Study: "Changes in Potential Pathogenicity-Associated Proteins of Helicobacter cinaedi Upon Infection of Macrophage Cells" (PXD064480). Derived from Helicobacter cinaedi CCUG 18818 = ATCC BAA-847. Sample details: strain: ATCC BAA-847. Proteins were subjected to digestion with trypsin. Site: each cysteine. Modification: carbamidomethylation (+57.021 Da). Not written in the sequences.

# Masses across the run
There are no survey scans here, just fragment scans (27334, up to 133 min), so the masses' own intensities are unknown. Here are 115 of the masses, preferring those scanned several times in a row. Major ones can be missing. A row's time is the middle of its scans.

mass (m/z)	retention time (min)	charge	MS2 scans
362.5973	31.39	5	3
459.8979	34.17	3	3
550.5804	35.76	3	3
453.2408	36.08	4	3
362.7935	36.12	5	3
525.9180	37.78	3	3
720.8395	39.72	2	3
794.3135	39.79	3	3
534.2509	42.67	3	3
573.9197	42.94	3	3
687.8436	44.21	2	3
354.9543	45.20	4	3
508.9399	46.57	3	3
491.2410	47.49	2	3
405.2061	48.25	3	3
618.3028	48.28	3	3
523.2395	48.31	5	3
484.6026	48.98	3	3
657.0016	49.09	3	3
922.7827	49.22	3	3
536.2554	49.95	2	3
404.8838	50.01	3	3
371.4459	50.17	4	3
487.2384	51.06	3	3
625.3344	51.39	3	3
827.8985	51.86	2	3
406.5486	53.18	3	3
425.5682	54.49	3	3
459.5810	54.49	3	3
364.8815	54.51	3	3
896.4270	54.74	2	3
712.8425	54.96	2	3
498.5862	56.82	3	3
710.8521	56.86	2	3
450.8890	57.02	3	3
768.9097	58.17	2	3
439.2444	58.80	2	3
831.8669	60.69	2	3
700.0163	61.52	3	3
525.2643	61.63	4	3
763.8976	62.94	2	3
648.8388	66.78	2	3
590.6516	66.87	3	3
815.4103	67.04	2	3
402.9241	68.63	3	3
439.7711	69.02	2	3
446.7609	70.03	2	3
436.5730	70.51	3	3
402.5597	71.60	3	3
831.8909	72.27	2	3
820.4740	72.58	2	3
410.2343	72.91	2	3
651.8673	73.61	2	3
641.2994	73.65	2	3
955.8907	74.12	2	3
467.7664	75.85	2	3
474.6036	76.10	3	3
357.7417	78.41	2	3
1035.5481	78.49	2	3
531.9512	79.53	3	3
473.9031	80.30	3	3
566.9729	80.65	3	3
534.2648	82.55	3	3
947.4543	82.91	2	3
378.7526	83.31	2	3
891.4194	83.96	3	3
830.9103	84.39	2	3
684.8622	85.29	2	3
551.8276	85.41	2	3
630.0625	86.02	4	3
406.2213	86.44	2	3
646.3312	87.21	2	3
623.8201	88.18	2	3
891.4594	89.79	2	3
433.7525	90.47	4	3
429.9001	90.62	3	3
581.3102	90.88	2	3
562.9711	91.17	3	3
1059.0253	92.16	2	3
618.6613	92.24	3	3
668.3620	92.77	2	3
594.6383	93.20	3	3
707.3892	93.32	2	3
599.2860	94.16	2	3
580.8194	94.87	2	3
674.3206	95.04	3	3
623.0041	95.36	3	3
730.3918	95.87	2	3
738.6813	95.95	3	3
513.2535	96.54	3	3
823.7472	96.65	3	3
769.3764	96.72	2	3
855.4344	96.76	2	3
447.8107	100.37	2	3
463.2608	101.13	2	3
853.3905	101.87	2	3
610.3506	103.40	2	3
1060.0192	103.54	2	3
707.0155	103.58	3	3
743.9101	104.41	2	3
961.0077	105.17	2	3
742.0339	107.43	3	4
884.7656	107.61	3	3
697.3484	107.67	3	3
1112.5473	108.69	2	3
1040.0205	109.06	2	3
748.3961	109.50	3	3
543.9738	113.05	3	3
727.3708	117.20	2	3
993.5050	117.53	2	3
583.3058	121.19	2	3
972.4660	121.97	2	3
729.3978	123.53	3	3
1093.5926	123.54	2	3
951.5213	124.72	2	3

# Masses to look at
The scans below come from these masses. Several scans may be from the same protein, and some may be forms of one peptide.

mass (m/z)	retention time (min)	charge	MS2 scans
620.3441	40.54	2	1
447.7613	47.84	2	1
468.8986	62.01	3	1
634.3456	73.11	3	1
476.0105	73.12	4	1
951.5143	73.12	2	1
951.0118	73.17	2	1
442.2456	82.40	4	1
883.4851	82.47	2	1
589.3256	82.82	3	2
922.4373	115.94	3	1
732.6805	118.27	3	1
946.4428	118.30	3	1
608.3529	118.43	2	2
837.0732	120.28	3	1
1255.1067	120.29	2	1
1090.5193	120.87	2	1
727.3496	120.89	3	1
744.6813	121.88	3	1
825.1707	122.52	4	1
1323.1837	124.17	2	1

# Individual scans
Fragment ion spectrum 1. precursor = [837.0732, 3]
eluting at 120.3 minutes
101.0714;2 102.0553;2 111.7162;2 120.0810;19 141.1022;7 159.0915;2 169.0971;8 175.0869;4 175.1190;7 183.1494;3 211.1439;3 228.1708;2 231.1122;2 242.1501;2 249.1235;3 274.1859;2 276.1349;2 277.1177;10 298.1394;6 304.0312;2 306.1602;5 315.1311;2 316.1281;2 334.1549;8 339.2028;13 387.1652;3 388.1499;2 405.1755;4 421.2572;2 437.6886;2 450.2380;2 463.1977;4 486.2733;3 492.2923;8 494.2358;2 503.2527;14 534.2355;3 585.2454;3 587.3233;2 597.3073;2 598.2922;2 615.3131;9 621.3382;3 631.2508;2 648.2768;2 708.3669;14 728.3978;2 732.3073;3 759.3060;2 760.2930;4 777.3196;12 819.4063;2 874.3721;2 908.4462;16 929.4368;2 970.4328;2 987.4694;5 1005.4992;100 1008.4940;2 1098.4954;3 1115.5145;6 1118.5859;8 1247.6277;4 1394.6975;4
Interpretation: FWEANEPLQFEIPAESEAFVR (confidence 99%)
Protein: Biotin sulfoxide reductase (bisC, A0AAI8MPH3)
Identified fragments: 101.0714 is imm(Q), 102.0553 is imm(E), 120.0810 is imm(F), 141.1022 is int(PA-CO), 159.0915 is imm(W), 169.0971 is int(PA), 175.1190 is y1, 183.1494 is int(PL-CO), 211.1439 is int(PL), 242.1501 is int(LQ), 249.1235 is int(FE-CO), 274.1859 is y2, 276.1349 is int(QF), 277.1177 is int(FE), 298.1394 is int(PAE), 306.1602 is a2, 315.1311 is int(EAN), 316.1281 is int(WE), 334.1549 is b2, 339.2028 is int(PLQ), 387.1652 is int(WEA), 405.1755 is int(QFE), 421.2572 is y3, 463.1977 is b3, 486.2733 is int(PLQF), 492.2923 is y4, 503.2527 is y9²⁺, 534.2355 is b4, 615.3131 is y11-H2O²⁺, 621.3382 is y5, 631.2508 is b5-NH3, 648.2768 is b5, 708.3669 is y6, 728.3978 is int(PLQFEI), 759.3060 is b6-H2O, 760.2930 is b6-NH3, 777.3196 is b6, 819.4063 is y7-H2O, 874.3721 is b7, 908.4462 is y8, 970.4328 is b8-NH3, 1005.4992 is y9, 1098.4954 is b9-NH3, 1115.5145 is b9, 1118.5859 is y10, 1247.6277 is y11, 1394.6975 is y12

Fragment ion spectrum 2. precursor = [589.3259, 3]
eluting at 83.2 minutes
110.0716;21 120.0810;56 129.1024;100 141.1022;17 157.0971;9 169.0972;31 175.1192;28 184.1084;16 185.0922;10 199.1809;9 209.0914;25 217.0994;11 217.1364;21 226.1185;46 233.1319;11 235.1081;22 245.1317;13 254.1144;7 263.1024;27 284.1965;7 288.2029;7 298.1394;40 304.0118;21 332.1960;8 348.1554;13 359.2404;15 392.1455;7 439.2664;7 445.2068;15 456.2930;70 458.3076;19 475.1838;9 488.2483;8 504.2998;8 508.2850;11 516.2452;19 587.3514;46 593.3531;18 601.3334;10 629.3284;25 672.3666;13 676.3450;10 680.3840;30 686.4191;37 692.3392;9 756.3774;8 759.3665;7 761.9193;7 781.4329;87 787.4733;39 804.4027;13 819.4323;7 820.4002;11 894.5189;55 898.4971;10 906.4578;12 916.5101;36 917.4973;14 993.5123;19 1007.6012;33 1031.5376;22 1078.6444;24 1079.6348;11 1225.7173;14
Interpretation: DKPAEFALITSHPALR (confidence 95%)
Protein: Biotin sulfoxide reductase (bisC, A0AAI8MPH3)
Identified fragments: 110.0716 is imm(H), 120.0810 is imm(F), 175.1192 is y1, 226.1185 is b2-H2O, 288.2029 is y2, 298.1394 is int(PAE), 332.1960 is int(FAL), 348.1554 is int(AEF), 359.2404 is y3, 439.2664 is y4-NH3, 445.2068 is int(PAEF), 456.2930 is y4, 504.2998 is y9²⁺, 508.2850 is y14³⁺, 516.2452 is int(PAEFA), 593.3531 is y5, 629.3284 is int(PAEFAL), 680.3840 is y6, 759.3665 is b7, 761.9193 is y14²⁺, 781.4329 is y7, 894.5189 is y8, 1007.6012 is y9, 1078.6444 is y10, 1225.7173 is y11
Apparently also in the isolation window: FDETVEVALR/2 at m/z 589.81, with 263.1024 is b2, 392.1455 is b3, 458.3076 is y4, 587.3514 is y5, 686.4191 is y6, 787.4733 is y7, 916.5101 is y8, 1031.5376 is y9

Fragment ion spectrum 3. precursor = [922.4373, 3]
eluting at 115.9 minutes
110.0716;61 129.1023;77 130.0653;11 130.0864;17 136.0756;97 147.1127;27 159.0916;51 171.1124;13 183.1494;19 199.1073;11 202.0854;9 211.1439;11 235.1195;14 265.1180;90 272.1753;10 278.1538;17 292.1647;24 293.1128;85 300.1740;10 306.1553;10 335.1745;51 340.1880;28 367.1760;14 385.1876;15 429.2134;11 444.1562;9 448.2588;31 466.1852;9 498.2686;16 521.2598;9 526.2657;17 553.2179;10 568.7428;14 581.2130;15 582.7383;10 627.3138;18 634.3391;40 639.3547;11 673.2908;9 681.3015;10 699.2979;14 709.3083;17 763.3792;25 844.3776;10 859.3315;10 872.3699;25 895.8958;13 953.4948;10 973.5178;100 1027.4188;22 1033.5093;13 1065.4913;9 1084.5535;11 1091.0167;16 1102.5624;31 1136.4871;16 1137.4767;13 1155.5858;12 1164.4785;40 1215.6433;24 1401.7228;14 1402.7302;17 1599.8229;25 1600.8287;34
Interpretation: YEYKDCPAHPTWLEPIEWLGMK via the M+2 peak (confidence 99%)
Protein: Biotin sulfoxide reductase (bisC, A0AAI8MPH3)
Identified fragments: 110.0716 is imm(H), 129.1023 is y1-H2O, 130.0864 is y1-NH3, 136.0756 is imm(Y), 147.1127 is y1, 159.0916 is imm(W), 171.1124 is int(LG), 183.1494 is int(PI-CO), 199.1073 is int(PT), 211.1439 is int(PI), 235.1195 is int(HP), 265.1180 is a2, 278.1538 is y2, 292.1647 is int(YK), 293.1128 is b2, 306.1553 is int(PAH), 335.1745 is y3, 340.1880 is int(LEP), 367.1760 is int(PTW-H2O), 385.1876 is int(PTW), 429.2134 is int(WLE), 444.1562 is int(DCPA), 448.2588 is y4, 466.1852 is int(CPAH), 498.2686 is int(PTWL), 526.2657 is int(WLEP), 582.7383 is b9²⁺, 627.3138 is int(PTWLE), 634.3391 is y5, 639.3547 is int(PIEWL), 699.2979 is b5, 763.3792 is y6, 859.3315 is b6, 895.8958 is b14²⁺, 973.5178 is y8, 1027.4188 is b8, 1065.4913 is b17²⁺, 1084.5535 is y9-H2O, 1102.5624 is y9, 1136.4871 is a9, 1164.4785 is b9, 1215.6433 is y10, 1401.7228 is y11, 1402.7302 is y11 iso1, 1599.8229 is y13, 1600.8287 is y13 iso1

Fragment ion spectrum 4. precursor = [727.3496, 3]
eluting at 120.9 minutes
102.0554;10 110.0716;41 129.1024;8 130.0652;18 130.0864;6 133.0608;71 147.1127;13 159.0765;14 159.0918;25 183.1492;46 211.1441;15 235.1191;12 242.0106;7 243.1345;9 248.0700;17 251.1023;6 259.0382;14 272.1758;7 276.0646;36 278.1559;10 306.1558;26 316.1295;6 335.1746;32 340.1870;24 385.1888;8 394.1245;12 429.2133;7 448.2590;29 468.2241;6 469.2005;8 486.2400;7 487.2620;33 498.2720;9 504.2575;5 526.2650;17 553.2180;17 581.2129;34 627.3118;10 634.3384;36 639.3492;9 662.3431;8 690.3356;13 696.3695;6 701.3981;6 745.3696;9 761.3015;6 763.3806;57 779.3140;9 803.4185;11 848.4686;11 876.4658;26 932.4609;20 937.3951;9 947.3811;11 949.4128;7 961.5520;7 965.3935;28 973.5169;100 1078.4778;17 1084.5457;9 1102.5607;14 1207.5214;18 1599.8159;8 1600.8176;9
Interpretation: DCPAHPTWLEPIEWLGMK (confidence 99%)
Protein: Biotin sulfoxide reductase (bisC, A0AAI8MPH3)
Identified fragments: 102.0554 is imm(E), 110.0716 is imm(H), 129.1024 is y1-H2O, 130.0864 is y1-NH3, 147.1127 is y1, 159.0918 is imm(W), 183.1492 is int(PI-CO), 211.1441 is int(PI), 235.1191 is int(HP), 243.1345 is int(LE), 248.0700 is a2, 276.0646 is b2, 278.1559 is y2, 306.1558 is int(PAH), 316.1295 is int(EW), 335.1746 is y3, 340.1870 is int(LEP), 385.1888 is int(PTW), 429.2133 is int(WLE), 448.2590 is y4, 487.2620 is y8²⁺, 498.2720 is int(PTWL), 504.2575 is int(PAHPT), 526.2650 is int(WLEP), 553.2180 is a5, 581.2129 is b5, 627.3118 is int(PTWLE), 634.3384 is y5, 639.3492 is int(PIEWL), 690.3356 is int(PAHPTW), 696.3695 is int(PIEWLG), 745.3696 is y6-H2O, 761.3015 is b7-H2O, 763.3806 is y6, 779.3140 is b7, 876.4658 is y7, 937.3951 is a8, 947.3811 is b8-H2O, 965.3935 is b8, 973.5169 is y8, 1078.4778 is b9, 1084.5457 is y9-H2O, 1102.5607 is y9, 1207.5214 is b10, 1599.8159 is y13, 1600.8176 is y13 iso1

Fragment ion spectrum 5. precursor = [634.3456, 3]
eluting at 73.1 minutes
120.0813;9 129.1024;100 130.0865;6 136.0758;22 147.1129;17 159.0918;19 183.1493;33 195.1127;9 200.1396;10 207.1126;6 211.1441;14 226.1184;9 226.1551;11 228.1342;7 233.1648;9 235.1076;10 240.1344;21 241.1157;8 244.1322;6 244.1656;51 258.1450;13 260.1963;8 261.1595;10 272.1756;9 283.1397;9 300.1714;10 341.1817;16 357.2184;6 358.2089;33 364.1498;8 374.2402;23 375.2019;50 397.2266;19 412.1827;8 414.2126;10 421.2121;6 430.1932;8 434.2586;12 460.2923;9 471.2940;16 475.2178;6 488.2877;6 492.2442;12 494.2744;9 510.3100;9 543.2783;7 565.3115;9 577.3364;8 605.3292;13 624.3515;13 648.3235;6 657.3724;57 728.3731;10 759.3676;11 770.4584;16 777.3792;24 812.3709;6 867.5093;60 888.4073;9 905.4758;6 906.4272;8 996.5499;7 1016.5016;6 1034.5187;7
Interpretation: KEYAIGDKEPIWINPK (confidence 99%)
Protein: Biotin sulfoxide reductase (bisC, A0AAI8MPH3)
Identified fragments: 129.1024 is y1-H2O, 130.0865 is y1-NH3, 136.0758 is imm(Y), 147.1129 is y1, 159.0918 is imm(W), 183.1493 is int(PI-CO), 200.1396 is int(IN-CO), 207.1126 is int(YA-CO), 211.1441 is int(PI), 226.1551 is y2-H2O, 228.1342 is int(IN), 235.1076 is int(YA), 240.1344 is b2-H2O, 241.1157 is b2-NH3, 244.1656 is y2, 258.1450 is b2, 272.1756 is int(IW-CO), 300.1714 is int(IW), 341.1817 is y3-NH3, 358.2089 is y3, 364.1498 is int(EYA), 397.2266 is int(PIW), 414.2126 is int(WIN), 421.2121 is b3, 430.1932 is int(GDKE), 434.2586 is y7²⁺, 471.2940 is y4, 475.2178 is b4-NH3, 492.2442 is b4, 494.2744 is y13³⁺, 510.3100 is int(PIWI), 577.3364 is a5, 605.3292 is b5, 624.3515 is int(PIWIN), 657.3724 is y5, 759.3676 is b7-H2O, 770.4584 is y6, 777.3792 is b7, 867.5093 is y7, 905.4758 is b8, 996.5499 is y8, 1016.5016 is b9-H2O, 1034.5187 is b9

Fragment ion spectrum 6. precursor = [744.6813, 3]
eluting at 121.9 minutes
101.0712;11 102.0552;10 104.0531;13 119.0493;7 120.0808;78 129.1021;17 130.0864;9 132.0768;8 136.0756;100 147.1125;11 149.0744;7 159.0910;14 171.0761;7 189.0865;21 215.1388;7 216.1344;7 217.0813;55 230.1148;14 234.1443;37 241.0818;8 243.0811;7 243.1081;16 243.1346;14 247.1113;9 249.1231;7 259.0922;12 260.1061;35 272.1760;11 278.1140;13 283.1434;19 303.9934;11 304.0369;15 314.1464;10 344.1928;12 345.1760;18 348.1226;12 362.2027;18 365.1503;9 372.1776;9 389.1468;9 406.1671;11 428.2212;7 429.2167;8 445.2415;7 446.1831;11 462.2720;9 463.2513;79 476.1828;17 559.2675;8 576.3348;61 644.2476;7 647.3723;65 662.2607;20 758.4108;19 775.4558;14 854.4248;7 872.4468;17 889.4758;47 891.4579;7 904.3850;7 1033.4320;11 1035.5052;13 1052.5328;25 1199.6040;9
Interpretation: SEMQWLEEFYNQALTQSK (confidence 99%)
Protein: Biotin sulfoxide reductase (bisC, A0AAI8MPH3)
Identified fragments: 101.0712 is imm(Q), 102.0552 is imm(E), 104.0531 is imm(M), 120.0808 is imm(F), 129.1021 is y1-H2O, 130.0864 is y1-NH3, 136.0756 is imm(Y), 147.1125 is y1, 159.0910 is imm(W), 189.0865 is a2, 215.1388 is int(LT), 216.1344 is y2-H2O, 217.0813 is b2, 230.1148 is int(TQ), 234.1443 is y2, 241.0818 is int(EE-H2O), 243.1081 is int(NQ), 243.1346 is int(LE), 259.0922 is int(EE), 260.1061 is int(MQ), 278.1140 is int(YN), 314.1464 is int(NQA), 344.1928 is y3-H2O, 345.1760 is y3-NH3, 348.1226 is b3, 362.2027 is y3, 372.1776 is int(LEE), 389.1468 is int(EMQ), 445.2415 is y8²⁺, 446.1831 is int(MQW), 463.2513 is y4, 476.1828 is b4, 559.2675 is int(MQWL), 576.3348 is y5, 644.2476 is b5-H2O, 647.3723 is y6, 662.2607 is b5, 758.4108 is y7-NH3, 872.4468 is y8-NH3, 889.4758 is y8, 904.3850 is b7, 1033.4320 is b8, 1035.5052 is y9-NH3, 1052.5328 is y9, 1199.6040 is y10

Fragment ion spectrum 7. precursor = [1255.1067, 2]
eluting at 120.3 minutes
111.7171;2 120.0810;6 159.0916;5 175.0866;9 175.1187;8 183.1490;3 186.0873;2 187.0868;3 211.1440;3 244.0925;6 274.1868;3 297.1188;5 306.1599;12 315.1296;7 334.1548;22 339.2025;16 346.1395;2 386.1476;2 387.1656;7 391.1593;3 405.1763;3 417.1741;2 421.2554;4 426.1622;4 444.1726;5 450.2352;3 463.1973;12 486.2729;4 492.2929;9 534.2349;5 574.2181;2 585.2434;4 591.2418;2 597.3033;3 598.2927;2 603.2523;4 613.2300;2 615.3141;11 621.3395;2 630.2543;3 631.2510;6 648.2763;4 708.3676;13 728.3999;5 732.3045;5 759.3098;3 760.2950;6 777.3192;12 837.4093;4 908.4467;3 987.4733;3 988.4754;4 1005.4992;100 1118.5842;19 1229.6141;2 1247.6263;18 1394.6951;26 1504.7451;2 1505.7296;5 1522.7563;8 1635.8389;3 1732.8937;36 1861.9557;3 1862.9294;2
Same neutral mass as scan 1, in a different charge state and at about the same time. Shared peaks include scan 1's y4, y5, y6, y8, y9, y10, y11 and y12.
Interpretation: FWEANEPLQFEIPAESEAFVR (confidence 99%)
Protein: Biotin sulfoxide reductase (bisC, A0AAI8MPH3)
Identified fragments: 120.0810 is imm(F), 159.0916 is imm(W), 175.1187 is y1, 183.1490 is int(PL-CO), 186.0873 is int(AN), 211.1440 is int(PL), 244.0925 is int(NE), 274.1868 is y2, 297.1188 is int(EAN-H2O), 306.1599 is a2, 315.1296 is int(EAN), 334.1548 is b2, 339.2025 is int(PLQ), 387.1656 is int(WEA), 405.1763 is int(QFE), 421.2554 is y3, 444.1726 is int(EANE), 463.1973 is b3, 486.2729 is int(PLQF), 492.2929 is y4, 534.2349 is b4, 615.3141 is y11-H2O²⁺, 621.3395 is y5, 631.2510 is b5-NH3, 648.2763 is b5, 708.3676 is y6, 728.3999 is int(PLQFEI), 759.3098 is b6-H2O, 760.2950 is b6-NH3, 777.3192 is b6, 837.4093 is y7, 908.4467 is y8, 1005.4992 is y9, 1118.5842 is y10, 1229.6141 is y11-H2O, 1247.6263 is y11, 1394.6951 is y12, 1504.7451 is y13-H2O, 1505.7296 is y13-NH3, 1522.7563 is y13, 1635.8389 is y14, 1732.8937 is y15

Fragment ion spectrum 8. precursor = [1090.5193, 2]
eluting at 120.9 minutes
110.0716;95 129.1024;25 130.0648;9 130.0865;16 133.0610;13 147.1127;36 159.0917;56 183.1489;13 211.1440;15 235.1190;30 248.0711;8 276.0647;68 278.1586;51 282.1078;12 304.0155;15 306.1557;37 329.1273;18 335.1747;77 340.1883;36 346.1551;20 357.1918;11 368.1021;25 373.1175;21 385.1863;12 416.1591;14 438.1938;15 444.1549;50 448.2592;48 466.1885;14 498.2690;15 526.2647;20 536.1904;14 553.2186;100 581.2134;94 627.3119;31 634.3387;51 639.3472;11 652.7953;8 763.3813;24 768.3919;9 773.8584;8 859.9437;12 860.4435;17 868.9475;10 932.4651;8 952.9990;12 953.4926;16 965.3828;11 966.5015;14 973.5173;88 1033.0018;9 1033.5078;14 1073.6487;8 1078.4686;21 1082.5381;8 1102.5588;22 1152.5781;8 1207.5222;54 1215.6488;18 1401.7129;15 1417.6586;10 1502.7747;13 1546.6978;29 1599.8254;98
Same neutral mass as scan 4, in a different charge state and at about the same time. Recurring here: that scan's y1, y3, y4, y5, y6, y8, y9 and y13.
Interpretation: DCPAHPTWLEPIEWLGMK (confidence 99%)
Protein: Biotin sulfoxide reductase (bisC, A0AAI8MPH3)
Identified fragments: 110.0716 is imm(H), 129.1024 is y1-H2O, 130.0865 is y1-NH3, 147.1127 is y1, 159.0917 is imm(W), 183.1489 is int(PI-CO), 211.1440 is int(PI), 235.1190 is int(HP), 248.0711 is a2, 276.0647 is b2, 306.1557 is int(PAH), 329.1273 is int(CPA), 335.1747 is y3, 340.1883 is int(LEP), 357.1918 is int(WLG), 373.1175 is b3, 385.1863 is int(PTW), 416.1591 is a4, 444.1549 is b4, 448.2592 is y4, 466.1885 is int(CPAH), 498.2690 is int(PTWL), 526.2647 is int(WLEP), 553.2186 is a5, 581.2134 is b5, 627.3119 is int(PTWLE), 634.3387 is y5, 639.3472 is int(PIEWL), 652.7953 is b11²⁺, 763.3813 is y6, 773.8584 is b13²⁺, 859.9437 is y14-H2O²⁺, 860.4435 is y14-H2O²⁺ iso1, 868.9475 is y14²⁺, 952.9990 is y16²⁺, 953.4926 is y16²⁺ iso1, 973.5173 is y8, 1033.0018 is y17²⁺, 1033.5078 is y17²⁺ iso1, 1078.4686 is b9, 1102.5588 is y9, 1207.5222 is b10, 1215.6488 is y10, 1401.7129 is y11, 1417.6586 is b12, 1502.7747 is y12, 1546.6978 is b13, 1599.8254 is y13

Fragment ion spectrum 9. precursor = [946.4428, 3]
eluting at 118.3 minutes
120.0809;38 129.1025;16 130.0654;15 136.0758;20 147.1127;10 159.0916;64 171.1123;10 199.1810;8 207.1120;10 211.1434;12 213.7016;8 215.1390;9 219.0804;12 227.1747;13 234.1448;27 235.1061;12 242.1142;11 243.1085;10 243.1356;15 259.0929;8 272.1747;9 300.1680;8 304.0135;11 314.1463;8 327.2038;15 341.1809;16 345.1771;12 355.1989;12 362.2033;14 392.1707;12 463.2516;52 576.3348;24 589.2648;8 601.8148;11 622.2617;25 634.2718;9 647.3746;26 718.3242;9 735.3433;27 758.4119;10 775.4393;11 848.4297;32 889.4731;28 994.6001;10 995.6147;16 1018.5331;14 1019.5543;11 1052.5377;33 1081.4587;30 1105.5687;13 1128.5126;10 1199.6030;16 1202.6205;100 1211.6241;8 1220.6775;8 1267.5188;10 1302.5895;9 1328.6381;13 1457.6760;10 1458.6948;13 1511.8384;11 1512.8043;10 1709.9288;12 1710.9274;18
Relative to scan 6, the neutral mass is about 605.28 Da heavier. Shared peaks include scan 6's y2, y3, y4, y5, y6, y8, y9 and y10. Shifted by that mass: scan 6's b4 to 1081.4587 (b9 here).
Interpretation: FSENKSEMQWLEEFYNQALTQSK (confidence 99%)
Protein: Biotin sulfoxide reductase (bisC, A0AAI8MPH3)
Identified fragments: 120.0809 is imm(F), 129.1025 is y1-H2O, 136.0758 is imm(Y), 147.1127 is y1, 159.0916 is imm(W), 207.1120 is a2, 215.1390 is int(LT), 234.1448 is y2, 235.1061 is b2, 243.1085 is int(NQ), 243.1356 is int(LE), 259.0929 is int(EE), 272.1747 is int(WL-CO), 300.1680 is int(WL), 314.1463 is int(NQA), 345.1771 is y3-NH3, 362.2033 is y3, 463.2516 is y4, 576.3348 is y5, 589.2648 is b5-NH3, 634.2718 is b10²⁺, 647.3746 is y6, 758.4119 is y7-NH3, 775.4393 is y7, 889.4731 is y8, 1052.5377 is y9, 1081.4587 is b9, 1199.6030 is y10, 1302.5895 is b21²⁺, 1328.6381 is y11, 1457.6760 is y12

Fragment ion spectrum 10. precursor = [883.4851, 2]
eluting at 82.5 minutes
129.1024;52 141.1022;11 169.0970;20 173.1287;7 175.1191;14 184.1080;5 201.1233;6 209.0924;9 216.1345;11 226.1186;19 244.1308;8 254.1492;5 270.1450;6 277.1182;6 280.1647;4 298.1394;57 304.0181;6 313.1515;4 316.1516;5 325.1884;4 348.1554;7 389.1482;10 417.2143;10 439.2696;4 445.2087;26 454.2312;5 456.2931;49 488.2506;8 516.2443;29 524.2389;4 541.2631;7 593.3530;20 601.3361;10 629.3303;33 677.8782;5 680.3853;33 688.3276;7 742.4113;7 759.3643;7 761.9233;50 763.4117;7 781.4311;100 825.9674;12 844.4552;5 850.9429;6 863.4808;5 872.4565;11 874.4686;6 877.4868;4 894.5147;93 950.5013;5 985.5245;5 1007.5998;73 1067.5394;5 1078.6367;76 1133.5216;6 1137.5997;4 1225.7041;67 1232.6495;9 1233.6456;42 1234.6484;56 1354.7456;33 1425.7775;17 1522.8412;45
Same neutral mass as scan 2, in a different charge state. The peaks in common include that scan's y5, y6, y7, y8, y9, y10, y11 and y14²⁺.
Interpretation: DKPAEFALITSHPALR (confidence 99%)
Protein: Biotin sulfoxide reductase (bisC, A0AAI8MPH3)
Identified fragments: 141.1022 is int(PA-CO), 169.0970 is int(PA), 175.1191 is y1, 216.1345 is a2, 226.1186 is b2-H2O, 244.1308 is b2, 277.1182 is int(EF), 298.1394 is int(PAE), 348.1554 is int(AEF), 439.2696 is y4-NH3, 445.2087 is int(PAEF), 456.2931 is y4, 516.2443 is int(PAEFA), 524.2389 is b5-NH3, 541.2631 is b5, 593.3530 is y5, 629.3303 is int(PAEFAL), 677.8782 is y12²⁺, 680.3853 is y6, 688.3276 is b6, 759.3643 is b7, 761.9233 is y14²⁺, 763.4117 is y7-H2O, 781.4311 is y7, 825.9674 is y15²⁺, 844.4552 is a8, 872.4565 is b8, 874.4686 is precursor-H2O²⁺, 877.4868 is y8-NH3, 894.5147 is y8, 985.5245 is b9, 1007.5998 is y9, 1078.6367 is y10, 1225.7041 is y11, 1354.7456 is y12, 1425.7775 is y13, 1522.8412 is y14

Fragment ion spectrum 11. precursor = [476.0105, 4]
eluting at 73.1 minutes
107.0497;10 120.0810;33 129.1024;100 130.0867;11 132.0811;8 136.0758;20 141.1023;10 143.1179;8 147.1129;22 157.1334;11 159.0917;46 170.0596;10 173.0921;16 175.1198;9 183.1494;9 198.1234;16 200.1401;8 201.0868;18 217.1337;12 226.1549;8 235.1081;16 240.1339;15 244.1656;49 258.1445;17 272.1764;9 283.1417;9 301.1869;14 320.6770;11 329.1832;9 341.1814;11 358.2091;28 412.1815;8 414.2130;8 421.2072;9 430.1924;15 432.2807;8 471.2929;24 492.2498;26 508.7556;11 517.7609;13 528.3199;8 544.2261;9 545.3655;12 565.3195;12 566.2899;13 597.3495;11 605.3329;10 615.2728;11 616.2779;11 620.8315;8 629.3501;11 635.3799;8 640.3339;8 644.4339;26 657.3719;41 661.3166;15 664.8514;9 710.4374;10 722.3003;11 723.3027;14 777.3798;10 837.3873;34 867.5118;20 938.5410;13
The same neutral mass as scan 5, in a different charge state and at about the same time. Recurring here: scan 5's b5, b7, y1, y2, y3, y4, y5 and y7.
Interpretation: KEYAIGDKEPIWINPK (confidence 99%)
Protein: Biotin sulfoxide reductase (bisC, A0AAI8MPH3)
Identified fragments: 129.1024 is y1-H2O, 130.0867 is y1-NH3, 136.0758 is imm(Y), 147.1129 is y1, 159.0917 is imm(W), 226.1549 is y2-H2O, 235.1081 is int(YA), 240.1339 is b2-H2O, 244.1656 is y2, 258.1445 is b2, 320.6770 is y5-NH3²⁺, 341.1814 is y3-NH3, 358.2091 is y3, 414.2130 is int(WIN), 421.2072 is b3, 430.1924 is int(GDKE), 471.2929 is y4, 492.2498 is b4, 508.7556 is b9-H2O²⁺, 517.7609 is b9²⁺, 566.2899 is b10²⁺, 605.3329 is b5, 657.3719 is y5, 777.3798 is b7, 867.5118 is y7

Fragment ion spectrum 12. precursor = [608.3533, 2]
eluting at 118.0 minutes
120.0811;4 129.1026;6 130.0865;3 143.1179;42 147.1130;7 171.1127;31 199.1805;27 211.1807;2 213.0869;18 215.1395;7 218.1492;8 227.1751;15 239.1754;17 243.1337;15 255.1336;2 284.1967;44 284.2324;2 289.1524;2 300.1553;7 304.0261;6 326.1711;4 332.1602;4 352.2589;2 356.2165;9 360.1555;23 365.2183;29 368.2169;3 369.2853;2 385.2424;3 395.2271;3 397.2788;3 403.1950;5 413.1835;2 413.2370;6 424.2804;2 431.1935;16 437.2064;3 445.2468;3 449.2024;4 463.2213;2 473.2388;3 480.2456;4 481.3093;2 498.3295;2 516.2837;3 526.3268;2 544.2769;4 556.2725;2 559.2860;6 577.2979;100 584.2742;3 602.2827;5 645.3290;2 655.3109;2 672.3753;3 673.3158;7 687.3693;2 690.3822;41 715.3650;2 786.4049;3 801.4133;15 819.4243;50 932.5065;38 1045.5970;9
Interpretation: GLLLELPDFAK (confidence 99%)
Protein: Biotin sulfoxide reductase (bisC, A0AAI8MPH3)
Identified fragments: 120.0811 is imm(F), 129.1026 is y1-H2O, 130.0865 is y1-NH3, 143.1179 is a2, 147.1130 is y1, 171.1127 is b2, 199.1805 is int(LL-CO), 213.0869 is int(PD), 215.1395 is int(LE-CO), 218.1492 is y2, 227.1751 is int(LL), 243.1337 is int(LE), 284.1967 is b3, 289.1524 is y5²⁺, 326.1711 is int(LPD), 356.2165 is int(LLE), 360.1555 is int(PDF), 365.2183 is y3, 369.2853 is a4, 397.2788 is b4, 431.1935 is int(PDFA), 463.2213 is y4-NH3, 473.2388 is int(LPDF), 480.2456 is y4, 498.3295 is a5, 526.3268 is b5, 559.2860 is y5-H2O, 577.2979 is y5, 672.3753 is y6-H2O, 690.3822 is y6, 801.4133 is y7-H2O, 819.4243 is y7, 932.5065 is y8, 1045.5970 is y9

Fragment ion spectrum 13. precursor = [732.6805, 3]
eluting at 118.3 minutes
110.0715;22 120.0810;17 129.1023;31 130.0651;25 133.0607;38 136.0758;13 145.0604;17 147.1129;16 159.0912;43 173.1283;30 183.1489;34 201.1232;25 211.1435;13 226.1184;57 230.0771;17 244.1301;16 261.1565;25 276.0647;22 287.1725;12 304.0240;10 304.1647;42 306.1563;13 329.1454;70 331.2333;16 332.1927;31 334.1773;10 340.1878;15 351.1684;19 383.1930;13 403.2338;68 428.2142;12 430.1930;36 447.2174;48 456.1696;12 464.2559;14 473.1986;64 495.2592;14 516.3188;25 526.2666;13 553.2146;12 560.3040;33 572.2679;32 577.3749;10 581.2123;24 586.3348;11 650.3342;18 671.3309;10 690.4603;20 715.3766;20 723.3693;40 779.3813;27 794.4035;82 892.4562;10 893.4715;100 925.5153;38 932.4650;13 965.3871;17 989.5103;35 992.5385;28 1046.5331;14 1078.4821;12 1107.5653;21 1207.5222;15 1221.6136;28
Relative to scan 4, this peptide measures about 15.99 Da heavier. Recurring here: that scan's b2, b5, b8, b9, b10 and y1. Moved by the same mass: that scan's y3 to 351.1684, y4 to 464.2559, y5 to 650.3342, y6 to 779.3813, y7 to 892.4562.
Interpretation: DCPAHPTWLEPIEWLGM(+15.99)K (confidence 99%)
Protein: Biotin sulfoxide reductase (bisC, A0AAI8MPH3)
Identified fragments: 110.0715 is imm(H), 129.1023 is y1-H2O, 147.1129 is y1, 159.0912 is imm(W), 276.0647 is b2, 287.1725 is y3-CH4SO, 351.1684 is y3, 464.2559 is y4, 495.2592 is y8²⁺, 553.2146 is a5, 581.2123 is b5, 586.3348 is y5-CH4SO, 650.3342 is y5, 715.3766 is y6-CH4SO, 779.3813 is y6, 892.4562 is y7, 925.5153 is y8-CH4SO, 965.3871 is b8, 989.5103 is y8, 1078.4821 is b9, 1207.5222 is b10

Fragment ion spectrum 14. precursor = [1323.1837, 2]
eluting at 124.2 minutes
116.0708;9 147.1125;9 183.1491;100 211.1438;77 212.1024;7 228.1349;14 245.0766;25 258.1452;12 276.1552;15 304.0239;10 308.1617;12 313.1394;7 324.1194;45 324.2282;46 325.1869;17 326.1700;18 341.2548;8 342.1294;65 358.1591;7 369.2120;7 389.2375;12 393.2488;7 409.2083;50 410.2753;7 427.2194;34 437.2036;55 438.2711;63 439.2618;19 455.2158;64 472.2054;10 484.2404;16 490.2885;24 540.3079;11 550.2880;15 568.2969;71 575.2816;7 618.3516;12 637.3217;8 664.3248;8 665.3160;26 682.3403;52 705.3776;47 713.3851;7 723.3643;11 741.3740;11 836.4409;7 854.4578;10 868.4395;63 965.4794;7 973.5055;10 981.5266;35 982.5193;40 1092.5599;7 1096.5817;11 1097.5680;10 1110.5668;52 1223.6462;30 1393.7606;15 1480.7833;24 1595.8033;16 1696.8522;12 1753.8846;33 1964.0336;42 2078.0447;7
Interpretation: EDPILNPLGTDSGLIEIYSQTIEK (confidence 99%)
Protein: Biotin sulfoxide reductase (bisC, A0AAI8MPH3)
Identified fragments: 147.1125 is y1, 183.1491 is int(PI-CO), 211.1438 is int(PI), 212.1024 is int(NP), 228.1349 is int(LN), 245.0766 is b2, 258.1452 is y2-H2O, 276.1552 is y2, 324.1194 is b3-H2O, 324.2282 is int(PIL), 325.1869 is int(LNP), 326.1700 is int(DPI), 342.1294 is b3, 369.2120 is int(PLGT), 389.2375 is y3, 427.2194 is a4, 437.2036 is b4-H2O, 438.2711 is int(PILN), 455.2158 is b4, 484.2404 is int(PLGTD), 490.2885 is y4, 550.2880 is b5-H2O, 568.2969 is b5, 618.3516 is y5, 664.3248 is b6-H2O, 665.3160 is b6-NH3, 682.3403 is b6, 705.3776 is y6, 868.4395 is y7, 973.5055 is y18-H2O²⁺, 981.5266 is y8, 982.5193 is y18²⁺, 1092.5599 is y9-H2O, 1110.5668 is y9, 1223.6462 is y10, 1393.7606 is y12, 1480.7833 is y13, 1595.8033 is y14, 1696.8522 is y15, 1753.8846 is y16, 1964.0336 is y18, 2078.0447 is y19

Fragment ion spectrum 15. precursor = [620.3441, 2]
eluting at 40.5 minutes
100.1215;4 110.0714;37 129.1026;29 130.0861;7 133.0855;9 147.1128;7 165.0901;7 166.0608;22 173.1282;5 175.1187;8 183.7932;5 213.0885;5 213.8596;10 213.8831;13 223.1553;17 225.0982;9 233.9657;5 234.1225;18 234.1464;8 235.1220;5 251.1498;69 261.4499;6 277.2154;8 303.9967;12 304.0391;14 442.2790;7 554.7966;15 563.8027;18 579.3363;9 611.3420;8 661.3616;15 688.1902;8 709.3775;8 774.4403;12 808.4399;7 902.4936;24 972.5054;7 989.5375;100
Interpretation: LHSQLANTSLR (confidence 99%)
Protein: Biotin sulfoxide reductase (bisC, A0AAI8MPH3)
Identified fragments: 110.0714 is imm(H), 175.1187 is y1, 223.1553 is a2, 225.0982 is int(HS), 251.1498 is b2, 554.7966 is y10-H2O²⁺, 563.8027 is y10²⁺, 611.3420 is precursor-H2O²⁺, 661.3616 is y6, 774.4403 is y7, 902.4936 is y8, 972.5054 is y9-NH3, 989.5375 is y9

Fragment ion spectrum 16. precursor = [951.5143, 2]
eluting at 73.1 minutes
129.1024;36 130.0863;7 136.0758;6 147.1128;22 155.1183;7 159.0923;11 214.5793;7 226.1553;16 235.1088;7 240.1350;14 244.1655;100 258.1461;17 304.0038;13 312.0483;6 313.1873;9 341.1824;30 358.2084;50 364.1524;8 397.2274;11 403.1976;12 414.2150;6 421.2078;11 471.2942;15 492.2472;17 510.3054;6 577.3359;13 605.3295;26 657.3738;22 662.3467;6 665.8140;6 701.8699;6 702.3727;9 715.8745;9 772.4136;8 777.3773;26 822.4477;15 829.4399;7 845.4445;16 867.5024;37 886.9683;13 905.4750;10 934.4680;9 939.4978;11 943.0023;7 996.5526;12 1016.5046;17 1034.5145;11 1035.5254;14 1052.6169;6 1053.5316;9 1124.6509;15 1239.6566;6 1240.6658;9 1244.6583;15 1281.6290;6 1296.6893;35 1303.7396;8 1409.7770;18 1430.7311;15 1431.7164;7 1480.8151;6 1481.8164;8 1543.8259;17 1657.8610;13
Interpretation: KEYAIGDKEPIWINPK via the M+1 peak (confidence 99%)
Protein: Biotin sulfoxide reductase (bisC, A0AAI8MPH3)
Identified fragments: 129.1024 is y1-H2O, 130.0863 is y1-NH3, 136.0758 is imm(Y), 147.1128 is y1, 159.0923 is imm(W), 226.1553 is y2-H2O, 235.1088 is int(YA), 240.1350 is b2-H2O, 244.1655 is y2, 258.1461 is b2, 341.1824 is y3-NH3, 358.2084 is y3, 364.1524 is int(EYA), 403.1976 is b3-H2O, 414.2150 is int(WIN), 421.2078 is b3, 471.2942 is y4, 492.2472 is b4, 510.3054 is int(PIWI), 577.3359 is a5, 605.3295 is b5, 657.3738 is y5, 662.3467 is b6, 715.8745 is b12²⁺, 772.4136 is b13²⁺, 777.3773 is b7, 822.4477 is y14²⁺, 829.4399 is b14²⁺, 867.5024 is y7, 886.9683 is y15²⁺, 905.4750 is b8, 996.5526 is y8, 1016.5046 is b9-H2O, 1034.5145 is b9, 1035.5254 is b9 iso1, 1124.6509 is y9, 1244.6583 is b11, 1296.6893 is y11, 1409.7770 is y12, 1430.7311 is b12, 1480.8151 is y13, 1481.8164 is y13 iso1, 1543.8259 is b13, 1657.8610 is b14

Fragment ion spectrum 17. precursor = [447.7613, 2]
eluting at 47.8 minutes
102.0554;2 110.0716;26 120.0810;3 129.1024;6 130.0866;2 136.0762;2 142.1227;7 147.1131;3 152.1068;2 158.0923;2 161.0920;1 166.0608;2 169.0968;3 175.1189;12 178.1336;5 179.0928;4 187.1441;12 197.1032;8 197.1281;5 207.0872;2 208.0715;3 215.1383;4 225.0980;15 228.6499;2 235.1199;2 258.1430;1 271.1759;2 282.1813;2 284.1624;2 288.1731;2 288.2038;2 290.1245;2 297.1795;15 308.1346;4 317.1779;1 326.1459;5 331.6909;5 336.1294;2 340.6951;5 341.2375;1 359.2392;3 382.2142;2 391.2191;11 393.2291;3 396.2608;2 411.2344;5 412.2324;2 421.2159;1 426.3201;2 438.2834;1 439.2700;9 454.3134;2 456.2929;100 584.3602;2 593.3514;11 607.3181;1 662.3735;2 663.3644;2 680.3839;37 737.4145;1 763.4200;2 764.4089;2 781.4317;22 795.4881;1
Compared with scan 10, the neutral mass is about 871.45 Da lighter. Recurring here: that scan's y1, y4, y5, y6 and y7.
Interpretation: ITSHPALR (confidence 99%)
Protein: Biotin sulfoxide reductase (bisC, A0AAI8MPH3)
Identified fragments: 110.0716 is imm(H), 158.0923 is y1-NH3, 169.0968 is int(PA), 175.1189 is y1, 187.1441 is a2, 197.1032 is int(SH-CO), 197.1281 is b2-H2O, 207.0872 is int(SH-H2O), 215.1383 is b2, 225.0980 is int(SH), 228.6499 is y4²⁺, 235.1199 is int(HP), 271.1759 is y2-NH3, 282.1813 is int(PAL), 284.1624 is b3-H2O, 288.2038 is y2, 297.1795 is y5²⁺, 308.1346 is int(TSH-H2O), 326.1459 is int(TSH), 331.6909 is y6-H2O²⁺, 340.6951 is y6²⁺, 359.2392 is y3, 382.2142 is y7-H2O²⁺, 391.2191 is y7²⁺, 421.2159 is b4-H2O, 438.2834 is y4-H2O, 439.2700 is y4-NH3, 456.2929 is y4, 593.3514 is y5, 607.3181 is b6, 662.3735 is y6-H2O, 680.3839 is y6, 763.4200 is y7-H2O, 764.4089 is y7-NH3, 781.4317 is y7

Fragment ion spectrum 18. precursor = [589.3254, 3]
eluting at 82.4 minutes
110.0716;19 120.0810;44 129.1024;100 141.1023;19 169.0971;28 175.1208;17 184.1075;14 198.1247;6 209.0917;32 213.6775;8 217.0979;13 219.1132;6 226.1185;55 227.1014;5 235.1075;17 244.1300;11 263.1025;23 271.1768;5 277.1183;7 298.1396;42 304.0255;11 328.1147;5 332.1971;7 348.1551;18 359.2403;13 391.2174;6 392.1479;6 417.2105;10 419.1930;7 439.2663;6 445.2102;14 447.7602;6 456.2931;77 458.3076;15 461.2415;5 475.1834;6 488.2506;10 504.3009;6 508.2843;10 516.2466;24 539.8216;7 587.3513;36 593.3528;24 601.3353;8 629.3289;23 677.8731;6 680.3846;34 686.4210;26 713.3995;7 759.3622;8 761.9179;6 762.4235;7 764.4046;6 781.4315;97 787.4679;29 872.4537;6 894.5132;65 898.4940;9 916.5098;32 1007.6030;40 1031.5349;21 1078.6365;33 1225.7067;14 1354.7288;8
The same neutral mass as scan 10, in a different charge state and at about the same time. Shared peaks include scan 10's y7, y8, y9, y10, y11, y12, y12²⁺ and y14²⁺.
Interpretation: DKPAEFALITSHPALR (confidence 98%)
Protein: Biotin sulfoxide reductase (bisC, A0AAI8MPH3)
Identified fragments: 110.0716 is imm(H), 120.0810 is imm(F), 141.1023 is int(PA-CO), 169.0971 is int(PA), 175.1208 is y1, 219.1132 is int(FA), 226.1185 is b2-H2O, 227.1014 is b2-NH3, 244.1300 is b2, 271.1768 is y2-NH3, 277.1183 is int(EF), 298.1396 is int(PAE), 332.1971 is int(FAL), 348.1551 is int(AEF), 359.2403 is y3, 391.2174 is y7²⁺, 419.1930 is int(AEFA), 439.2663 is y4-NH3, 445.2102 is int(PAEF), 447.7602 is y8²⁺, 456.2931 is y4, 461.2415 is int(EFAL), 504.3009 is y9²⁺, 508.2843 is y14³⁺, 516.2466 is int(PAEFA), 539.8216 is y10²⁺, 593.3528 is y5, 629.3289 is int(PAEFAL), 677.8731 is y12²⁺, 680.3846 is y6, 713.3995 is y13²⁺, 759.3622 is b7, 761.9179 is y14²⁺, 762.4235 is y14²⁺ iso1, 764.4046 is y7-NH3, 781.4315 is y7, 872.4537 is b8, 894.5132 is y8, 1007.6030 is y9, 1078.6365 is y10, 1225.7067 is y11, 1354.7288 is y12
Apparently also in the isolation window: FDETVEVALR/2 at m/z 589.81, with 263.1025 is b2, 392.1479 is b3, 458.3076 is y4, 587.3513 is y5, 686.4210 is y6, 787.4679 is y7, 916.5098 is y8, 1031.5349 is y9

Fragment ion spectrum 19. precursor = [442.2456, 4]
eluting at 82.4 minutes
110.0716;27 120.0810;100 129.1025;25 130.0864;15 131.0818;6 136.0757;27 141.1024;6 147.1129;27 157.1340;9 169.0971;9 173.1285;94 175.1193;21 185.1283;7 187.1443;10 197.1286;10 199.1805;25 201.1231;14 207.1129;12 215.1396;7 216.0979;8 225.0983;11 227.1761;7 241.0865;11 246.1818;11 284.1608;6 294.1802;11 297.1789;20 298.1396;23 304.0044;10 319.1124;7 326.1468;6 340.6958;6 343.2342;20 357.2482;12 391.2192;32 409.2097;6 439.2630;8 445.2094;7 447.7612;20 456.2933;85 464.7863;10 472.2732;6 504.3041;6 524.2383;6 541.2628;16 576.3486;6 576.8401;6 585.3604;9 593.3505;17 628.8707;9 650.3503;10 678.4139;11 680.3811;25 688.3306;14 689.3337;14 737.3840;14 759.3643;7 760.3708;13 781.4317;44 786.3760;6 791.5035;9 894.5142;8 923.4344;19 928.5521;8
The same neutral mass as scan 18, in a different charge state and at about the same time. The peaks in common include that scan's y4, y5, y6, y7, y7²⁺, y8, y8²⁺ and y9²⁺.
Interpretation: DKPAEFALITSHPALR (confidence 99%)
Protein: Biotin sulfoxide reductase (bisC, A0AAI8MPH3)
Identified fragments: 110.0716 is imm(H), 120.0810 is imm(F), 141.1024 is int(PA-CO), 157.1340 is int(AL-CO), 169.0971 is int(PA), 175.1193 is y1, 185.1283 is int(AL), 187.1443 is int(IT-CO), 197.1286 is int(IT-H2O), 199.1805 is int(LI-CO), 215.1396 is int(IT), 225.0983 is int(SH), 227.1761 is int(LI), 297.1789 is y5²⁺, 298.1396 is int(PAE), 326.1468 is int(TSH), 340.6958 is y6²⁺, 391.2192 is y7²⁺, 439.2630 is y4-NH3, 445.2094 is int(PAEF), 447.7612 is y8²⁺, 456.2933 is y4, 504.3041 is y9²⁺, 524.2383 is b5-NH3, 541.2628 is b5, 593.3505 is y5, 680.3811 is y6, 688.3306 is b6, 759.3643 is b7, 781.4317 is y7, 894.5142 is y8

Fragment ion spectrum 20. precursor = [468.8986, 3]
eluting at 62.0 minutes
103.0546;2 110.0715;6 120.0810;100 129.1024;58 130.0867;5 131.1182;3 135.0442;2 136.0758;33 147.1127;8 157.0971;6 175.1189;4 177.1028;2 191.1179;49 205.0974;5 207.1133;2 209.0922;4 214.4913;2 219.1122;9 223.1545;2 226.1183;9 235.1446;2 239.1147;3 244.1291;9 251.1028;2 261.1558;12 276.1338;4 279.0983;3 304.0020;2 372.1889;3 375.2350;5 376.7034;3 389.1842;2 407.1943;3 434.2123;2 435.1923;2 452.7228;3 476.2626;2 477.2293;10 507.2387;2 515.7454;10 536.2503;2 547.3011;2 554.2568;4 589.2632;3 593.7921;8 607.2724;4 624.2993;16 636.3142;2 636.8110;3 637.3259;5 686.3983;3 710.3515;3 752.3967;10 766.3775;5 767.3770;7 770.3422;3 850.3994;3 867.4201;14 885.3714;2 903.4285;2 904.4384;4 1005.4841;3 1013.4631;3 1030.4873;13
Interpretation: AFGVYDKFSENK (confidence 99%)
Protein: Biotin sulfoxide reductase (bisC, A0AAI8MPH3)
Identified fragments: 120.0810 is imm(F), 129.1024 is y1-H2O, 130.0867 is y1-NH3, 136.0758 is imm(Y), 147.1127 is y1, 157.0971 is int(GV), 177.1028 is int(FG-CO), 191.1179 is a2, 205.0974 is int(FG), 219.1122 is b2, 239.1147 is y4²⁺, 244.1291 is y2-NH3, 251.1028 is int(YD-CO), 261.1558 is y2, 276.1338 is b3, 279.0983 is int(YD), 372.1889 is y3-H2O, 376.7034 is y6²⁺, 407.1943 is int(YDK), 434.2123 is y7²⁺, 477.2293 is y4, 507.2387 is y8-NH3²⁺, 515.7454 is y8²⁺, 554.2568 is int(YDKF), 593.7921 is y10²⁺, 607.2724 is y5-NH3, 624.2993 is y5, 752.3967 is y6, 850.3994 is y7-NH3, 867.4201 is y7, 1013.4631 is y8-NH3, 1030.4873 is y8
Apparently also in the isolation window: IQGVTHEFDSIR/3 at m/z 467.91, with 175.1189 is y1, 375.2350 is y3, 637.3259 is y5, 766.3775 is y6, 903.4285 is y7

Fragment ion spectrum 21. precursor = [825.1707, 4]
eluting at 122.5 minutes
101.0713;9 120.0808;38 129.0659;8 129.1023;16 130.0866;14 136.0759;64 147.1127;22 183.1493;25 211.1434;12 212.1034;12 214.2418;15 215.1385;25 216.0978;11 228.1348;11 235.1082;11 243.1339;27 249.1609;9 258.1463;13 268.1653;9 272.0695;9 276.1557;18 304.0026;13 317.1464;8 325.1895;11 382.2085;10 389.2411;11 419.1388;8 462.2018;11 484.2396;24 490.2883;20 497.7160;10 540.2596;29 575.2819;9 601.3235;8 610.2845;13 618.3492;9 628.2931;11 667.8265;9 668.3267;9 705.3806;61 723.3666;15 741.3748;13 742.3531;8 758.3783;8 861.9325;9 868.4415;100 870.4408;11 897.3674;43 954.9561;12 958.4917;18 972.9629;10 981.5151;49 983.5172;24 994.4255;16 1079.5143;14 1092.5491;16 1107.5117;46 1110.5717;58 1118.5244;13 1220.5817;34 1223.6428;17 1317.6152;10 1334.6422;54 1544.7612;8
Relative to scan 14, this peptide measures about 652.30 Da heavier. Recurring here: scan 14's y3, y4, y5, y6, y7, y8, y9 and y10. Shifted by that mass: scan 14's b2 to 897.3674 (b7 here), b3 to 994.4255 (b8 here), b4 to 1107.5117 (b9 here), b5 to 1220.5817 (b10 here), b6 to 1334.6422 (b11 here).
Interpretation: YADFREDPILNPLGTDSGLIEIYSQTIEK (confidence 99%)
Protein: Biotin sulfoxide reductase (bisC, A0AAI8MPH3)
Identified fragments: 101.0713 is imm(Q), 120.0808 is imm(F), 129.1023 is y1-H2O, 130.0866 is y1-NH3, 136.0759 is imm(Y), 147.1127 is y1, 183.1493 is int(PI-CO), 211.1434 is int(PI), 212.1034 is int(NP), 215.1385 is int(TI), 216.0978 is int(SQ), 228.1348 is int(LN), 235.1082 is b2, 243.1339 is int(IE), 258.1463 is y2-H2O, 268.1653 is int(PLG), 276.1557 is y2, 317.1464 is int(SQT), 325.1895 is int(LNP), 382.2085 is int(NPLG), 389.2411 is y3, 484.2396 is int(PLGTD), 490.2883 is y4, 497.7160 is b8²⁺, 601.3235 is y5-NH3, 618.3492 is y5, 667.8265 is b11²⁺, 668.3267 is b11²⁺ iso1, 705.3806 is y6, 868.4415 is y7, 897.3674 is b7, 972.9629 is b18-NH3²⁺, 981.5151 is y8, 983.5172 is y26³⁺, 994.4255 is b8, 1079.5143 is a9, 1092.5491 is y9-H2O, 1107.5117 is b9, 1110.5717 is y9, 1220.5817 is b10, 1223.6428 is y10, 1317.6152 is b11-NH3, 1334.6422 is b11, 1544.7612 is b13

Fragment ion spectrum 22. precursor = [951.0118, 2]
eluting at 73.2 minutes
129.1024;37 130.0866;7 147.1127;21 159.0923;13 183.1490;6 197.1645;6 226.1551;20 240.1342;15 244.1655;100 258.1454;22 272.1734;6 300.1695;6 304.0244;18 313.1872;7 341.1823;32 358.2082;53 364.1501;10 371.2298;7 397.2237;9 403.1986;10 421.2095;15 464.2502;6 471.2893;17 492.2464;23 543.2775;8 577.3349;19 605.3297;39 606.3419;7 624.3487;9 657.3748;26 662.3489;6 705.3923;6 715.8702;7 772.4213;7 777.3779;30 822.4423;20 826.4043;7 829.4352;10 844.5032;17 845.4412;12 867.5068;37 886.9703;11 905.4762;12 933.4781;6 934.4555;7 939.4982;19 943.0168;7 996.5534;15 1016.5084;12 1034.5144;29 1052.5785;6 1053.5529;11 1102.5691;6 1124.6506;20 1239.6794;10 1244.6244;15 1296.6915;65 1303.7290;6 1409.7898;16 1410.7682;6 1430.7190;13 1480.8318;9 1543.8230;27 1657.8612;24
The same neutral mass as scan 11, at another charge and at about the same time. Recurring here: that scan's b5, b7, y1, y2, y3, y4, y5 and y7.
Interpretation: KEYAIGDKEPIWINPK (confidence 99%)
Protein: Biotin sulfoxide reductase (bisC, A0AAI8MPH3)
Identified fragments: 129.1024 is y1-H2O, 130.0866 is y1-NH3, 147.1127 is y1, 159.0923 is imm(W), 226.1551 is y2-H2O, 240.1342 is b2-H2O, 244.1655 is y2, 258.1454 is b2, 300.1695 is int(IW), 341.1823 is y3-NH3, 358.2082 is y3, 364.1501 is int(EYA), 397.2237 is int(PIW), 403.1986 is b3-H2O, 421.2095 is b3, 464.2502 is a4, 471.2893 is y4, 492.2464 is b4, 577.3349 is a5, 605.3297 is b5, 624.3487 is int(PIWIN), 657.3748 is y5, 662.3489 is b6, 705.3923 is y12²⁺, 715.8702 is b12²⁺, 772.4213 is b13²⁺, 777.3779 is b7, 822.4423 is y14²⁺, 829.4352 is b14²⁺, 867.5068 is y7, 886.9703 is y15²⁺, 905.4762 is b8, 996.5534 is y8, 1016.5084 is b9-H2O, 1034.5144 is b9, 1124.6506 is y9, 1239.6794 is y10, 1296.6915 is y11, 1409.7898 is y12, 1430.7190 is b12, 1480.8318 is y13, 1543.8230 is b13, 1657.8612 is b14

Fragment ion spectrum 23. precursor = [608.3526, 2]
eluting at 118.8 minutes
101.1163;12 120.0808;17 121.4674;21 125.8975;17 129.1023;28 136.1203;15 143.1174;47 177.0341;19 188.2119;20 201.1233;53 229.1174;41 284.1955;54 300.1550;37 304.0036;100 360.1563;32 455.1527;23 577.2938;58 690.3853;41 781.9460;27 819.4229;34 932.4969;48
The same precursor as scan 12. The peaks in common include that scan's b3, y5, y6, y7 and y8.
Interpretation: GLLLELPDFAK (confidence 90%)
Protein: Biotin sulfoxide reductase (bisC, A0AAI8MPH3)
Identified fragments: 120.0808 is imm(F), 129.1023 is y1-H2O, 143.1174 is a2, 201.1233 is y2-NH3, 284.1955 is b3, 360.1563 is int(PDF), 577.2938 is y5, 690.3853 is y6, 819.4229 is y7, 932.4969 is y8

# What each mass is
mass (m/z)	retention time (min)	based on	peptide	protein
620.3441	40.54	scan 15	LHSQLANTSLR	bisC
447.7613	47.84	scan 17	ITSHPALR	bisC
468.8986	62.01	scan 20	AFGVYDKFSENK	bisC
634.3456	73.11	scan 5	KEYAIGDKEPIWINPK	bisC
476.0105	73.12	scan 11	KEYAIGDKEPIWINPK	bisC
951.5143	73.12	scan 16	KEYAIGDKEPIWINPK via the M+1 peak	bisC
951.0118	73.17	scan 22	KEYAIGDKEPIWINPK	bisC
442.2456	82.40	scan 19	DKPAEFALITSHPALR	bisC
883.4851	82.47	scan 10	DKPAEFALITSHPALR	bisC
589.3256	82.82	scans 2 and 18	DKPAEFALITSHPALR	bisC
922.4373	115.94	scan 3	YEYKDCPAHPTWLEPIEWLGMK via the M+2 peak	bisC
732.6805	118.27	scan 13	DCPAHPTWLEPIEWLGM(+15.99)K	bisC
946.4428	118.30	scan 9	FSENKSEMQWLEEFYNQALTQSK	bisC
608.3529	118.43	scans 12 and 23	GLLLELPDFAK	bisC
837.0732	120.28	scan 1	FWEANEPLQFEIPAESEAFVR	bisC
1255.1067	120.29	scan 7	FWEANEPLQFEIPAESEAFVR	bisC
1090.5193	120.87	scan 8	DCPAHPTWLEPIEWLGMK	bisC
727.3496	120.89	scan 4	DCPAHPTWLEPIEWLGMK	bisC
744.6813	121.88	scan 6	SEMQWLEEFYNQALTQSK	bisC
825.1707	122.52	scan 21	YADFREDPILNPLGTDSGLIEIYSQTIEK	bisC
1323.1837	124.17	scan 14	EDPILNPLGTDSGLIEIYSQTIEK	bisC

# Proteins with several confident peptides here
- Scans 1, 2, 3, 4, 5, 6, 7, 8, 9, 10, 11, 12, 13, 14, 15, 16, 17, 18, 19, 20, 21, 22 and 23: 13 peptides of Biotin sulfoxide reductase (bisC, A0AAI8MPH3). These scans cover residues 567-722 of its 828 residues.